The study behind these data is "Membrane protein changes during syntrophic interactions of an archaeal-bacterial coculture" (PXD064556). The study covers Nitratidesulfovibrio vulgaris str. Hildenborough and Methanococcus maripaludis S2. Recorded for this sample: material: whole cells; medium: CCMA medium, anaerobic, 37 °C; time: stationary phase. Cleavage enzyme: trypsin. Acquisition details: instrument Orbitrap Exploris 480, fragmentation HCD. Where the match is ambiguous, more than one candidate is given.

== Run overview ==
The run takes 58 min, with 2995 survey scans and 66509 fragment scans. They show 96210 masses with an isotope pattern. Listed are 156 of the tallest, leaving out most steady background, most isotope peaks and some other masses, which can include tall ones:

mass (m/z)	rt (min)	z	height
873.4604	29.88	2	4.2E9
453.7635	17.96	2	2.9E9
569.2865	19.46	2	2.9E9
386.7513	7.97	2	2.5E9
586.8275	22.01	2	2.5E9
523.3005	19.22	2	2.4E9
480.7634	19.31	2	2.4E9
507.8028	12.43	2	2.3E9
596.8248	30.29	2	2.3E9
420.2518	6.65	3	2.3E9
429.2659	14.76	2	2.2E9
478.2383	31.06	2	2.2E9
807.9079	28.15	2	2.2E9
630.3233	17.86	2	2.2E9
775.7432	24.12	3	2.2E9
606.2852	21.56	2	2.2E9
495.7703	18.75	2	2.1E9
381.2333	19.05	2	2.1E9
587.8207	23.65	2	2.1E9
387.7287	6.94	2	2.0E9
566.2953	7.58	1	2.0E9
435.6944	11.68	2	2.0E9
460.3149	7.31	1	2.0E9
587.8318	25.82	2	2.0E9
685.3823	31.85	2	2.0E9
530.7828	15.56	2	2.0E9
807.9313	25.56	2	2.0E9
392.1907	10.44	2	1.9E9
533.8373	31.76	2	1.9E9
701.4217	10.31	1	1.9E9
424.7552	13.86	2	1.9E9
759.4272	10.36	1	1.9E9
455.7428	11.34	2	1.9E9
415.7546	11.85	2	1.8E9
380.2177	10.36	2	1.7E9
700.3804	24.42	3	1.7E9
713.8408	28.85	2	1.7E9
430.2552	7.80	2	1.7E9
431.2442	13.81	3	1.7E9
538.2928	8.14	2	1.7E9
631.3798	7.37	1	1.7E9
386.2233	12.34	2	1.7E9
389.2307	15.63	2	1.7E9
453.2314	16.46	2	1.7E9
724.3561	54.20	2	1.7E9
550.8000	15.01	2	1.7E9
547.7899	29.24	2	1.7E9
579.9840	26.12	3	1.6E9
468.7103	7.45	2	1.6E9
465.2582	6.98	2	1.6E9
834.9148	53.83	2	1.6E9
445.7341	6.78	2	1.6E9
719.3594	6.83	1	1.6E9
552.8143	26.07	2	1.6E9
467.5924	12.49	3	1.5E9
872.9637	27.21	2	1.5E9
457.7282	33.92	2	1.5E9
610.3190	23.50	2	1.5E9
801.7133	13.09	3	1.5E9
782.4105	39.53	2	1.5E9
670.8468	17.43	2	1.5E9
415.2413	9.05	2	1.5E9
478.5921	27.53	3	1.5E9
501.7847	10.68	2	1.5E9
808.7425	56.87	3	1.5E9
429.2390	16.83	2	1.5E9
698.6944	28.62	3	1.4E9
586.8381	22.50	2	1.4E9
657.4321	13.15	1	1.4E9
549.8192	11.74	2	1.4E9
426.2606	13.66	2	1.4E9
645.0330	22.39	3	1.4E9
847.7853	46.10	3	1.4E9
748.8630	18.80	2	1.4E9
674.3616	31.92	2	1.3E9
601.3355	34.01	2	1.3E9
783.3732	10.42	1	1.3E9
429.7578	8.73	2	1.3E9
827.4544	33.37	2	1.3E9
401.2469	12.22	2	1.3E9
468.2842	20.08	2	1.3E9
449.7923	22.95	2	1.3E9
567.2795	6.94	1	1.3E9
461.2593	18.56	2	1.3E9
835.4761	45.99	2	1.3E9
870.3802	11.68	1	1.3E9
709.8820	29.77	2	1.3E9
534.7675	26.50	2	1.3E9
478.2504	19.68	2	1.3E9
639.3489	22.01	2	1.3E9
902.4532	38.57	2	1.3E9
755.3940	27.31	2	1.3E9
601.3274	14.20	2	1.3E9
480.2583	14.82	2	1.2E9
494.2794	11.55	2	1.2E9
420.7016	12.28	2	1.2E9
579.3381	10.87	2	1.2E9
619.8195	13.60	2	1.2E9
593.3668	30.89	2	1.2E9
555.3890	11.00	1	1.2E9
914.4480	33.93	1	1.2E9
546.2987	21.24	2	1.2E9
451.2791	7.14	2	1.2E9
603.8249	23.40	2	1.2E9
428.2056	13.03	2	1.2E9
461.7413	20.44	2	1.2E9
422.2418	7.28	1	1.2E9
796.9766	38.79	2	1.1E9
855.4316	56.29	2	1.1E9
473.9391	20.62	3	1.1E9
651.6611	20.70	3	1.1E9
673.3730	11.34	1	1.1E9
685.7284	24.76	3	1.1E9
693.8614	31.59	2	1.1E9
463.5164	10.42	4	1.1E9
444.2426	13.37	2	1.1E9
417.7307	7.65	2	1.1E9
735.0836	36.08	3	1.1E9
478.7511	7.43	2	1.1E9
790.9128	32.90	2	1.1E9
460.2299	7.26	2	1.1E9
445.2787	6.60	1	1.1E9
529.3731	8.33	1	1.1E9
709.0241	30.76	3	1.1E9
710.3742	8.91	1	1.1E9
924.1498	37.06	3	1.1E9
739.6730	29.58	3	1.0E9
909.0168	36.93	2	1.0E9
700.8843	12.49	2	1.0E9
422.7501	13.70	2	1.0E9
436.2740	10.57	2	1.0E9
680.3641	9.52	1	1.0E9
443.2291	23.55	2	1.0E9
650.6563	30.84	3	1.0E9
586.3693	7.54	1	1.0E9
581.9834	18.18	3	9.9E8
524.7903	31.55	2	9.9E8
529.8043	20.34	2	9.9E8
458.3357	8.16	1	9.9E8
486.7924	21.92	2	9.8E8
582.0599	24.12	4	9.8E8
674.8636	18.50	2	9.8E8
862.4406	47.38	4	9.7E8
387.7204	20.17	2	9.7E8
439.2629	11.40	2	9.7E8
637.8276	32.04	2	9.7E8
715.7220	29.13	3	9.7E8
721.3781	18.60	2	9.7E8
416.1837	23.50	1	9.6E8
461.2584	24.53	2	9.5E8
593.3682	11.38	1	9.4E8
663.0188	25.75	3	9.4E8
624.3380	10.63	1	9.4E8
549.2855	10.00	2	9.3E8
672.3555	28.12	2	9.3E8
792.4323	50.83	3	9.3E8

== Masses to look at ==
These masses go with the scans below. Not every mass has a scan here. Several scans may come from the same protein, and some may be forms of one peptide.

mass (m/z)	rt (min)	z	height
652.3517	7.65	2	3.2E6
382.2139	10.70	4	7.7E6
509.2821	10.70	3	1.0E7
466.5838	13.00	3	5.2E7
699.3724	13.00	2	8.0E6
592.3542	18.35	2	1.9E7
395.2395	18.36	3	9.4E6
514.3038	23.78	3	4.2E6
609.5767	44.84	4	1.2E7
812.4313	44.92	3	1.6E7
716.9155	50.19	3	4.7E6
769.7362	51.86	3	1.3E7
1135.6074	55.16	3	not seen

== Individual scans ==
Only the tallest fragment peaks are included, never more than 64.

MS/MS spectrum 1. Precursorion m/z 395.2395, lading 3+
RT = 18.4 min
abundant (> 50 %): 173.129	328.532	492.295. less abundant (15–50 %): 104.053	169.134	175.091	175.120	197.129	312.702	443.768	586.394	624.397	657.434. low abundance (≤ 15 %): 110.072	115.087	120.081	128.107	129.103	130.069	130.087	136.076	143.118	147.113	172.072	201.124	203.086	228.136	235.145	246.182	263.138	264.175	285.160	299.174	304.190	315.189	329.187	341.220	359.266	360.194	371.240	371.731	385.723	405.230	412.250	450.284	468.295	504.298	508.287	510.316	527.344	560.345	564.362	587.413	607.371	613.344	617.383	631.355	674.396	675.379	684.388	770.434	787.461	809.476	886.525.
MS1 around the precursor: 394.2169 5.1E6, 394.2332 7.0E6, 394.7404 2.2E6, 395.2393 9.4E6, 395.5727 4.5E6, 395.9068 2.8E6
Labelled peaks:
mz,ion
175.120,y1 +R
527.344,y4 +PVR
264.175,y4^2+
624.397,y5 +P
312.702,y5^2+
787.461,y6 +Y
886.525,y7 +V
443.768,y7^2+
492.295,y8^2+ +P
328.532,y8^3+
201.124,b2 +SL
510.316,y4-NH3
607.371,y5-NH3
304.190,y5-NH3^2+
770.434,y6-NH3
385.723,y6-NH3^2+
173.129,a2
169.134,int PV-CO
197.129,int PV
235.145,int VY-CO
263.138,int VY
360.194,int PVY
450.284,int PPVR
136.076,imm Y
Top candidate: SLPVYPPVRR
Conf.: almost certain
Protein: Phenylalanine--tRNA ligase beta subunit (pheT, Q728S0, Nitratidesulfovibrio vulgaris)

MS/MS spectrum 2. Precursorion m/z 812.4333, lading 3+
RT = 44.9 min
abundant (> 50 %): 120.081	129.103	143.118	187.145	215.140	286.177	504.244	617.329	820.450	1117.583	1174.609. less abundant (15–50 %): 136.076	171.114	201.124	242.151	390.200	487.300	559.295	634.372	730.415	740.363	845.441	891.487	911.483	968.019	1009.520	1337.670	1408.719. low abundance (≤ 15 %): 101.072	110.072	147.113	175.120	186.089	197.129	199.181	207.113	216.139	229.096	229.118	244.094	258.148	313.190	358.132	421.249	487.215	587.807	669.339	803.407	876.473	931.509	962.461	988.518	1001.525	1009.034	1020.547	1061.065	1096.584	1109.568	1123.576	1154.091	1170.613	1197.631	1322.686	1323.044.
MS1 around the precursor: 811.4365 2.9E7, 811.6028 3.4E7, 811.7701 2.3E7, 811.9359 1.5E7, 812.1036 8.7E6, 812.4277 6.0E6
Labelled peaks:
mz,ion
175.120,y1 +R
911.483,y16^2+
968.019,y17^2+ +L
1061.065,y18^2+ +W
1096.584,y19^2+ +A
1154.091,y20^2+ +D
1123.576,b10-H2O
1337.670,b12-H2O
669.339,b12-H2O^2+
216.139,a2
110.072,imm H
Top candidate: KDAWLADLDLDVLRELHDAAR
Conf.: highly likely
Protein: Phenylalanine--tRNA ligase beta subunit (pheT, Q728S0, Nitratidesulfovibrio vulgaris)
Further peaks fit a co-eluting peptide: TLAYGPEAWFGAALR (2+, m/z 811.92): b2 215.140, b3 286.177, y5 487.300, y6 634.372, y7 820.450, y8 891.487, y10 1117.583, y11 1174.609

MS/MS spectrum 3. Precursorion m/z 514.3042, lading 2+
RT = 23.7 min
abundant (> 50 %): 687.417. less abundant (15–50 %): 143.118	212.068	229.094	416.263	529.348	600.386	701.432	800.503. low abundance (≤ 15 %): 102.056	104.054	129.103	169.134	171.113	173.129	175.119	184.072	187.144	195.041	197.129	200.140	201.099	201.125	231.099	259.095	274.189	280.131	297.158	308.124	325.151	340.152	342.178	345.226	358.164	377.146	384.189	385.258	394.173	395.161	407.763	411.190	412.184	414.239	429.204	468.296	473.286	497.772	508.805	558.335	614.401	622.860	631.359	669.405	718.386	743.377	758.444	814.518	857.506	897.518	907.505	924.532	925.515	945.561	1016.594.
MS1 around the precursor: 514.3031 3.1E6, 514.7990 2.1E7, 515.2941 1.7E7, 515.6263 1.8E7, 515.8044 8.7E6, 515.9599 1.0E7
Against scan 1, this peptide measures about 156.10 Da lighter. Shared peaks include that scan's b2 and y1. Shifted by that mass: that scan's y5 to 468.296 (y4 here), y6 to 631.359 (y5 here).
Labelled peaks:
mz,ion
175.119,y1 +R
274.189,y2 +V
468.296,y4 +PP
631.359,y5 +Y
201.125,b2 +SL
173.129,a2
Top candidate: SLPVYPPVR
Conf.: about even
Protein: Phenylalanine--tRNA ligase beta subunit (pheT, Q728S0, Nitratidesulfovibrio vulgaris), if the peptide is right
Further peaks fit a co-eluting peptide: NNLSALAAVR (2+, m/z 514.80): b2 229.094, b3 342.178, y3 345.226, y4 416.263, y5 529.348, y6 600.386, y7 687.417, y8 800.503

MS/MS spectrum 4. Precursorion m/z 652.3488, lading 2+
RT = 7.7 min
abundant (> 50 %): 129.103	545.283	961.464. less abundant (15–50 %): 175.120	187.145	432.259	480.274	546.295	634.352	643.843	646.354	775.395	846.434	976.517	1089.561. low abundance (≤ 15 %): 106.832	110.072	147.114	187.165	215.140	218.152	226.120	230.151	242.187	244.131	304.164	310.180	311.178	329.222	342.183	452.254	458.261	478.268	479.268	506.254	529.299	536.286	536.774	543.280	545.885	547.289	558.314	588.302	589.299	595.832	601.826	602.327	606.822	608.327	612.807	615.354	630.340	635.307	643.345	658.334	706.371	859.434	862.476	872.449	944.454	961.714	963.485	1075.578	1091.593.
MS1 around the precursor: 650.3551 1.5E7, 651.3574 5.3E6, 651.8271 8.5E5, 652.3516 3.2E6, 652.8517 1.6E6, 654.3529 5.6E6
Labelled peaks:
mz,ion
175.120,y1 +R
304.164,y2 +E
432.259,y3 +K
547.289,y4 +D
646.354,y5 +V
775.395,y6 +E
846.434,y7 +A
961.464,y8 +D
1089.561,y9 +K
545.283,y9^2+
601.826,y10^2+ +L
215.140,b2 +TL
458.261,b4 +KD
529.299,b5 +A
872.449,b8 +EVD
536.774,y9-NH3^2+
187.145,a2
643.345,precursor-H2O^2+
643.843,precursor-NH3^2+
242.187,int LK
244.131,int KD
602.327,y10^2+ isotope
Top candidate: TLKDAEVDKER
Conf.: almost certain
Protein: Phenylalanine--tRNA ligase beta subunit (pheT, Q728S0, Nitratidesulfovibrio vulgaris)

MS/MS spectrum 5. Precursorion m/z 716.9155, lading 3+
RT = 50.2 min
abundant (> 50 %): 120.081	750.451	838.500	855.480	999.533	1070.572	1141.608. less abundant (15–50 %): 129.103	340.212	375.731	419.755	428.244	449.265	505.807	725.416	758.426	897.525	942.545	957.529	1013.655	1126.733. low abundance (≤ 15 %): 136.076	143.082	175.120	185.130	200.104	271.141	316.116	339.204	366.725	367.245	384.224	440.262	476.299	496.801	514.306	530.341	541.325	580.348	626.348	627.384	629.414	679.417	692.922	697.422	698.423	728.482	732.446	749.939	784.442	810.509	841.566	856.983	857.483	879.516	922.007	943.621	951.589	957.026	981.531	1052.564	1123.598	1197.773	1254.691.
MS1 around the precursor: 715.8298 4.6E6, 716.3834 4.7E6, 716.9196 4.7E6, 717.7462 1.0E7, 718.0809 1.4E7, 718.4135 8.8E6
Labelled peaks: none
Top candidate: unidentified
Seems to contain ions of: QAAIPVVAFIAAGSPPMILER (3+, m/z 717.74): y1 175.120, b2 200.104, b3 271.141, b4 384.224, b6 580.348, b7 679.417, b8 750.451, y6 758.426, y7 855.480, b9 897.525, y9 999.533, y10 1070.572, y11 1141.608, y12 1254.691

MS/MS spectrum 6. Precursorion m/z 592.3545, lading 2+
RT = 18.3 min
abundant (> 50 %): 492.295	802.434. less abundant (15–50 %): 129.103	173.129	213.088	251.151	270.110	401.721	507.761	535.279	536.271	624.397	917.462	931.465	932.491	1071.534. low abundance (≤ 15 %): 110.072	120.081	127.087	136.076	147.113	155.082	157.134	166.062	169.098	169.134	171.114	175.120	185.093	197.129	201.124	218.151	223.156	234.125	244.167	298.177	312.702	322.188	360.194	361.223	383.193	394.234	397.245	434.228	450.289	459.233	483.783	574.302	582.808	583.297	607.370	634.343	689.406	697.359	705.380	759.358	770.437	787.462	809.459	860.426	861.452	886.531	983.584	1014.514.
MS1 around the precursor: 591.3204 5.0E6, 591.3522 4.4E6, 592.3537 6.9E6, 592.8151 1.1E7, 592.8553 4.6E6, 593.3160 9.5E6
Same neutral mass as scan 1, in a different charge state and at about the same time. Shared peaks include that scan's b2, y1, y5, y5^2+, y6, y7 and y8^2+.
Labelled peaks:
mz,ion
175.120,y1 +R
624.397,y5
312.702,y5^2+
787.462,y6 +Y
394.234,y6^2+
886.531,y7 +V
983.584,y8 +P
492.295,y8^2+
201.124,b2 +SL
298.177,b3 +P
397.245,b4 +V
607.370,y5-NH3
770.437,y6-NH3
483.783,y8-NH3^2+
173.129,a2
360.194,int PVY
136.076,imm Y
Top candidate: SLPVYPPVRR
Conf.: almost certain
Protein: Phenylalanine--tRNA ligase beta subunit (pheT, Q728S0, Nitratidesulfovibrio vulgaris)
Further peaks fit a co-eluting peptide: IGPDPASIDTAK (2+, m/z 592.81): y1 147.113, b2 171.114, y2 218.151, b4 383.193, y4 434.228, y6 634.343, y7 705.380, y8 802.434, y9 917.462, y10 1014.514, y11 1071.534

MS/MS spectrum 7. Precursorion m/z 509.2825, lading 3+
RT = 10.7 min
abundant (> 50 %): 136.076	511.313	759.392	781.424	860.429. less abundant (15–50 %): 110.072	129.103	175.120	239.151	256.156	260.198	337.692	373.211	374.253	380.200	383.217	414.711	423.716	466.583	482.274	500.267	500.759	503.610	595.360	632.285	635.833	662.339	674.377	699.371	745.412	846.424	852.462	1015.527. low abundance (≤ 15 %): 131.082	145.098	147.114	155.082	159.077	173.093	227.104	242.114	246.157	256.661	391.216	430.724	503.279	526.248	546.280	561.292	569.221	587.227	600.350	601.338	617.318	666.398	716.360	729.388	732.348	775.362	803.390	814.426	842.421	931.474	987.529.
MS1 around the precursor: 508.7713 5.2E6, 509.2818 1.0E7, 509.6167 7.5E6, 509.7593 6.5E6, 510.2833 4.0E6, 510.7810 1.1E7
Labelled peaks:
mz,ion
147.114,y1 +K
374.253,y3 +AR
511.313,y4 +H
674.377,y5 +Y
337.692,y5^2+
745.412,y6 +A
373.211,y6^2+
430.724,y7^2+ +D
931.474,y8 +A
635.833,y11^2+ +PEI
482.274,b4
595.360,b5 +I
666.398,b6 +A
781.424,b7 +D
391.216,b7^2+
852.462,b8 +A
1015.527,b9 +Y
129.103,y1-H2O
239.151,b2-NH3
987.529,a9
503.279,precursor-H2O^3+
503.610,precursor-NH3^3+
227.104,int PE
110.072,imm H
136.076,imm Y
Top candidate: VRPEIADAYHARK
Conf.: almost certain
Protein: Phenylalanine--tRNA ligase beta subunit (pheT, Q728S0, Nitratidesulfovibrio vulgaris)
Further peaks fit a co-eluting peptide: RMETNPLR (2+, m/z 508.77): y1 175.120, y5 600.350, b5 632.285, y6 729.388, b7 842.421, y7 860.429

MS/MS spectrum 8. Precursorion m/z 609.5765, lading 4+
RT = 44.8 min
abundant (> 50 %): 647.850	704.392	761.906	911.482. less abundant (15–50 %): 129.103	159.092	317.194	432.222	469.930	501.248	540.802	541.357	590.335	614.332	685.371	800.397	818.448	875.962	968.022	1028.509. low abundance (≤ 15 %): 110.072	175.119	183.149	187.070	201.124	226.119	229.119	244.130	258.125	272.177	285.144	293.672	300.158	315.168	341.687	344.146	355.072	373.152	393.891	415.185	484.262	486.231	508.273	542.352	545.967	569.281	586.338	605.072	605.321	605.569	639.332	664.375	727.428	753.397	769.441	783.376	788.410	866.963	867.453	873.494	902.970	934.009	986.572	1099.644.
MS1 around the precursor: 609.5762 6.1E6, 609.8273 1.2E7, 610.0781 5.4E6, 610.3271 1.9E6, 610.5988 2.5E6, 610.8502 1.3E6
The same neutral mass as scan 2, at another charge and at about the same time. Recurring here: scan 2's y1, y16^2+ and y17^2+.
Labelled peaks:
mz,ion
175.119,y1 +R
317.194,y3 +AA
432.222,y4 +D
569.281,y5 +H
285.144,y5^2+
341.687,y6^2+ +L
484.262,y8^2+ +RE
540.802,y9^2+ +L
590.335,y10^2+ +V
393.891,y10^3+
647.850,y11^2+ +D
704.392,y12^2+ +L
469.930,y12^3+
761.906,y13^2+ +D
508.273,y13^3+
818.448,y14^2+ +L
545.967,y14^3+
875.962,y15^2+ +D
911.482,y16^2+ +A
968.022,y17^2+ +L
244.130,b2 +KD
315.168,b3 +A
501.248,b4 +W
614.332,b5 +L
685.371,b6 +A
800.397,b7 +D
1028.509,b9 +LD
934.009,b16^2+
639.332,y11-NH3^2+
753.397,y13-NH3^2+
866.963,y15-H2O^2+
867.453,y15-NH3^2+
902.970,y16-NH3^2+
226.119,b2-H2O
783.376,b7-NH3
586.338,a5
605.072,precursor-H2O^4+
605.321,precursor-NH3^4+
187.070,int DA
201.124,int DL-CO
229.119,int DL
258.125,int AW
300.158,int LAD
344.146,int DLD
373.152,int DAW
415.185,int ADLD
110.072,imm H
159.092,imm W
605.569,precursor-NH3^4+ isotope
Top candidate: KDAWLADLDLDVLRELHDAAR
Conf.: almost certain
Protein: Phenylalanine--tRNA ligase beta subunit (pheT, Q728S0, Nitratidesulfovibrio vulgaris)

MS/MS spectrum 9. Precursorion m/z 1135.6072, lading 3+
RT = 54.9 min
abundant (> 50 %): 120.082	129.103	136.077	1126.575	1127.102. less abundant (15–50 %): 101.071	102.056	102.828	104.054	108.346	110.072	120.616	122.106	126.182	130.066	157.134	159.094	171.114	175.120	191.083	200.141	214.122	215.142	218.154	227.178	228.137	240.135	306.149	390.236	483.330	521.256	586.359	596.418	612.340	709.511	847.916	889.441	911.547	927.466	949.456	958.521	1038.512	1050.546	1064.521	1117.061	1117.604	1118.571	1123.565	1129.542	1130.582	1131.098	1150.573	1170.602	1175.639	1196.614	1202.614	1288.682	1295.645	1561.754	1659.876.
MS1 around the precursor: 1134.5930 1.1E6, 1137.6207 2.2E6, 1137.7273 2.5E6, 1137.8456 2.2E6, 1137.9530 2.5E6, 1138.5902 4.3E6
Labelled peaks: none
Top candidate: unknown

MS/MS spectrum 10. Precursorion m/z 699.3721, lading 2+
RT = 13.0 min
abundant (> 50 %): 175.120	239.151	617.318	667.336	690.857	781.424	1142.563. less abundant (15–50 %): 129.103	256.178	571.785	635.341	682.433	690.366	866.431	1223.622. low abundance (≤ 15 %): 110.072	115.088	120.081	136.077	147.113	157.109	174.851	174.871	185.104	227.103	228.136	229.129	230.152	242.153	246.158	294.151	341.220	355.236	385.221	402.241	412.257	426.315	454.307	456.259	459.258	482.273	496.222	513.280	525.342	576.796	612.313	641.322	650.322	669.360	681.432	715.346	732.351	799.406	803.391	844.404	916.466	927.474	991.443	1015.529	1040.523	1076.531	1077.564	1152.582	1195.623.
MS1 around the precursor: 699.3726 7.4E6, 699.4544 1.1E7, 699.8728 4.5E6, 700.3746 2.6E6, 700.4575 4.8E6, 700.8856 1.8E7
Against scan 7, the neutral mass is about 128.10 Da lighter. Recurring here: that scan's b4, b7 and b9. Shifted by that mass, divided by the ion's charge: that scan's y3 to 246.158 (y2 here), y6 to 617.318 (y5 here), y11^2+ to 571.785 (y10^2+ here).
Labelled peaks:
mz,ion
175.120,y1 +R
246.158,y2 +A
617.318,y5 +AYH
732.351,y6 +D
916.466,y8 +IA
1142.563,y10 +PE
571.785,y10^2+
256.178,b2 +VR
482.273,b4 +PE
781.424,b7 +IAD
1015.529,b9 +AY
1152.582,b10 +H
576.796,b10^2+
1223.622,b11 +A
612.313,b11^2+
157.109,y1-H2O
229.129,y2-NH3
641.322,y11-NH3^2+
239.151,b2-NH3
1195.623,a11
690.366,precursor-H2O^2+
690.857,precursor-NH3^2+
227.103,int PE
110.072,imm H
136.077,imm Y
Top candidate: VRPEIADAYHAR
Conf.: almost certain
Protein: Phenylalanine--tRNA ligase beta subunit (pheT, Q728S0, Nitratidesulfovibrio vulgaris)

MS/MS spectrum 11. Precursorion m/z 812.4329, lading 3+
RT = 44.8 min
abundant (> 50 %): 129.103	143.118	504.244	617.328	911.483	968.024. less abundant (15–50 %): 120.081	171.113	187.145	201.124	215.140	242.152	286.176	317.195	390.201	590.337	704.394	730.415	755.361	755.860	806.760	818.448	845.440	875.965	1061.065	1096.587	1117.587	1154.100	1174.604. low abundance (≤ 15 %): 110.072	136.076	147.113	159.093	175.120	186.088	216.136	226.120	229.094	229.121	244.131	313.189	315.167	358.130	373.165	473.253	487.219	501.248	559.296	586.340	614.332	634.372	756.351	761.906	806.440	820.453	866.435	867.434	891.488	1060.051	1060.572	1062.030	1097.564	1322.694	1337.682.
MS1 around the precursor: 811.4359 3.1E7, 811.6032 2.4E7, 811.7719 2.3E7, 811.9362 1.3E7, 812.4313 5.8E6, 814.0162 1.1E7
The same neutral mass as scan 8, at another charge and at about the same time. Recurring here: that scan's y3, y10^2+, y12^2+, y13^2+, y14^2+, y15^2+, y16^2+ and y17^2+.
Labelled peaks:
mz,ion
175.120,y1 +R
317.195,y3 +AA
590.337,y10^2+
704.394,y12^2+ +LD
761.906,y13^2+ +D
818.448,y14^2+ +L
875.965,y15^2+ +D
911.483,y16^2+ +A
968.024,y17^2+ +L
1061.065,y18^2+ +W
1096.587,y19^2+ +A
1154.100,y20^2+ +D
244.131,b2 +KD
315.167,b3 +A
501.248,b4 +W
614.332,b5 +L
1060.051,b18^2+
226.120,b2-H2O
1337.682,b12-H2O
216.136,a2
473.253,a4
586.340,a5
806.760,precursor-NH3^3+
201.124,int DL-CO
229.121,int DL
110.072,imm H
159.093,imm W
Top candidate: KDAWLADLDLDVLRELHDAAR
Conf.: almost certain
Protein: Phenylalanine--tRNA ligase beta subunit (pheT, Q728S0, Nitratidesulfovibrio vulgaris)
Further peaks fit a co-eluting peptide: TLAYGPEAWFGAALR (2+, m/z 811.92): b2 215.140, b3 286.176, y6 634.372, y7 820.453, y8 891.488, y10 1117.587, y11 1174.604

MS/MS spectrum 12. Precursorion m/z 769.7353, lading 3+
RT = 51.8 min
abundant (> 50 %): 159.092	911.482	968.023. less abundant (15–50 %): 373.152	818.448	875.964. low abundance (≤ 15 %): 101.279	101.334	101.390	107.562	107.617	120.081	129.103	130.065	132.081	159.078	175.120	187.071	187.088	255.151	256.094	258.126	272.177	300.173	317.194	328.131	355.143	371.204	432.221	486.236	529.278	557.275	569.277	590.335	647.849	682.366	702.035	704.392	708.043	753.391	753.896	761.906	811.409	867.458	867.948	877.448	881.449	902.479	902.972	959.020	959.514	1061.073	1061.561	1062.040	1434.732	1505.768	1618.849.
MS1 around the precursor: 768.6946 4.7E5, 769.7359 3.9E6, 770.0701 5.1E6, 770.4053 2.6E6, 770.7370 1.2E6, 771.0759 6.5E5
Relative to scan 11, the neutral mass is about 128.09 Da lighter. Recurring here: scan 11's y3, y10^2+, y12^2+, y13^2+, y14^2+, y15^2+, y16^2+ and y17^2+. Shifted by that mass: scan 11's b3 to 187.071 (b2 here), b4 to 373.152 (b3 here), b5 to 486.236 (b4 here).
Labelled peaks:
mz,ion
175.120,y1 +R
317.194,y3 +AA
432.221,y4 +D
569.277,y5 +H
682.366,y6 +L
811.409,y7 +E
590.335,y10^2+ +VLR
647.849,y11^2+ +D
704.392,y12^2+ +L
761.906,y13^2+ +D
818.448,y14^2+ +L
875.964,y15^2+ +D
911.482,y16^2+ +A
968.023,y17^2+ +L
187.071,b2 +DA
373.152,b3 +W
486.236,b4 +L
557.275,b5 +A
1505.768,y13-NH3
753.391,y13-NH3^2+
1618.849,y14-NH3
902.479,y16-H2O^2+
902.972,y16-NH3^2+
959.020,y17-H2O^2+
959.514,y17-NH3^2+
355.143,b3-H2O
159.078,a2
529.278,a5
258.126,int AW
272.177,int WL-CO
300.173,int WL
159.092,imm W
753.896,y13-NH3^2+ isotope
Top candidate: DAWLADLDLDVLRELHDAAR
Conf.: almost certain
Protein: Phenylalanine--tRNA ligase beta subunit (pheT, Q728S0, Nitratidesulfovibrio vulgaris)

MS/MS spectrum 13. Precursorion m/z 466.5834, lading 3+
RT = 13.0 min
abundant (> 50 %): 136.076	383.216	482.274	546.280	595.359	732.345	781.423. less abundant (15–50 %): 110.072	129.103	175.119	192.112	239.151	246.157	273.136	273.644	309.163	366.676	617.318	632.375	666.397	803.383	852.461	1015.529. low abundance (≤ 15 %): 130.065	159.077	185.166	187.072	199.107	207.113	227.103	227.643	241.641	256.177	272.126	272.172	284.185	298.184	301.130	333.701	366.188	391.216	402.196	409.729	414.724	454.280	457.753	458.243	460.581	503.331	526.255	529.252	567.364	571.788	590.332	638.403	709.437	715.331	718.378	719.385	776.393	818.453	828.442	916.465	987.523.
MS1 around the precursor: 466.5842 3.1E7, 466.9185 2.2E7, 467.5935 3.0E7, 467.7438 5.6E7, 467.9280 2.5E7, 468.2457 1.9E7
The same neutral mass as scan 10, in a different charge state and at about the same time. The peaks in common include scan 10's b7, b9, y1, y2, y5, y6, y8 and y10^2+.
Labelled peaks:
mz,ion
175.119,y1 +R
246.157,y2 +A
383.216,y3 +H
192.112,y3^2+
546.280,y4 +Y
273.644,y4^2+
617.318,y5 +A
309.163,y5^2+
732.345,y6 +D
366.676,y6^2+
803.383,y7 +A
402.196,y7^2+
916.465,y8 +I
571.788,y10^2+ +PE
256.177,b2 +VR
482.274,b4 +PE
241.641,b4^2+
595.359,b5 +I
298.184,b5^2+
666.397,b6 +A
333.701,b6^2+
781.423,b7 +D
391.216,b7^2+
852.461,b8 +A
1015.529,b9 +Y
366.188,y3-NH3
529.252,y4-NH3
239.151,b2-NH3
454.280,a4
567.364,a5
638.403,a6
987.523,a9
460.581,precursor-H2O^3+
159.077,int AD-CO
187.072,int AD
199.107,int PE-CO
227.103,int PE
273.136,int YH-CO
301.130,int YH
526.255,int PEIAD
110.072,imm H
136.076,imm Y
Top candidate: VRPEIADAYHAR
Conf.: almost certain
Protein: Phenylalanine--tRNA ligase beta subunit (pheT, Q728S0, Nitratidesulfovibrio vulgaris)

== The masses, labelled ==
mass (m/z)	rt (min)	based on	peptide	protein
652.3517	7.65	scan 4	TLKDAEVDKER	pheT
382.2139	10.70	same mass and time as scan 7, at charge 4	VRPEIADAYHARK	pheT
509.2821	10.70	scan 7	VRPEIADAYHARK	pheT
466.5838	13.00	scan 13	VRPEIADAYHAR	pheT
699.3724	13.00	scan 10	VRPEIADAYHAR	pheT
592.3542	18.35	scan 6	SLPVYPPVRR	pheT
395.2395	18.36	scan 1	SLPVYPPVRR	pheT
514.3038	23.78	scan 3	SLPVYPPVR (uncertain)	pheT, if the peptide is right
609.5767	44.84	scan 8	KDAWLADLDLDVLRELHDAAR	pheT
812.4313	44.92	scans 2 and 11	KDAWLADLDLDVLRELHDAAR	pheT
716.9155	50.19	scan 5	unknown	-
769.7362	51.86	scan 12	DAWLADLDLDVLRELHDAAR	pheT
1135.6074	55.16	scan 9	unknown	-

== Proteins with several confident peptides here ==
- Scans 1, 2, 4, 6, 7, 8, 10, 11, 12 and 13: 6 peptides of Phenylalanine--tRNA ligase beta subunit (pheT, Q728S0, Nitratidesulfovibrio vulgaris). These scans cover residues 669-701, 706-715 and 773-783 of its 798 residues. Scan 3 may belong here too.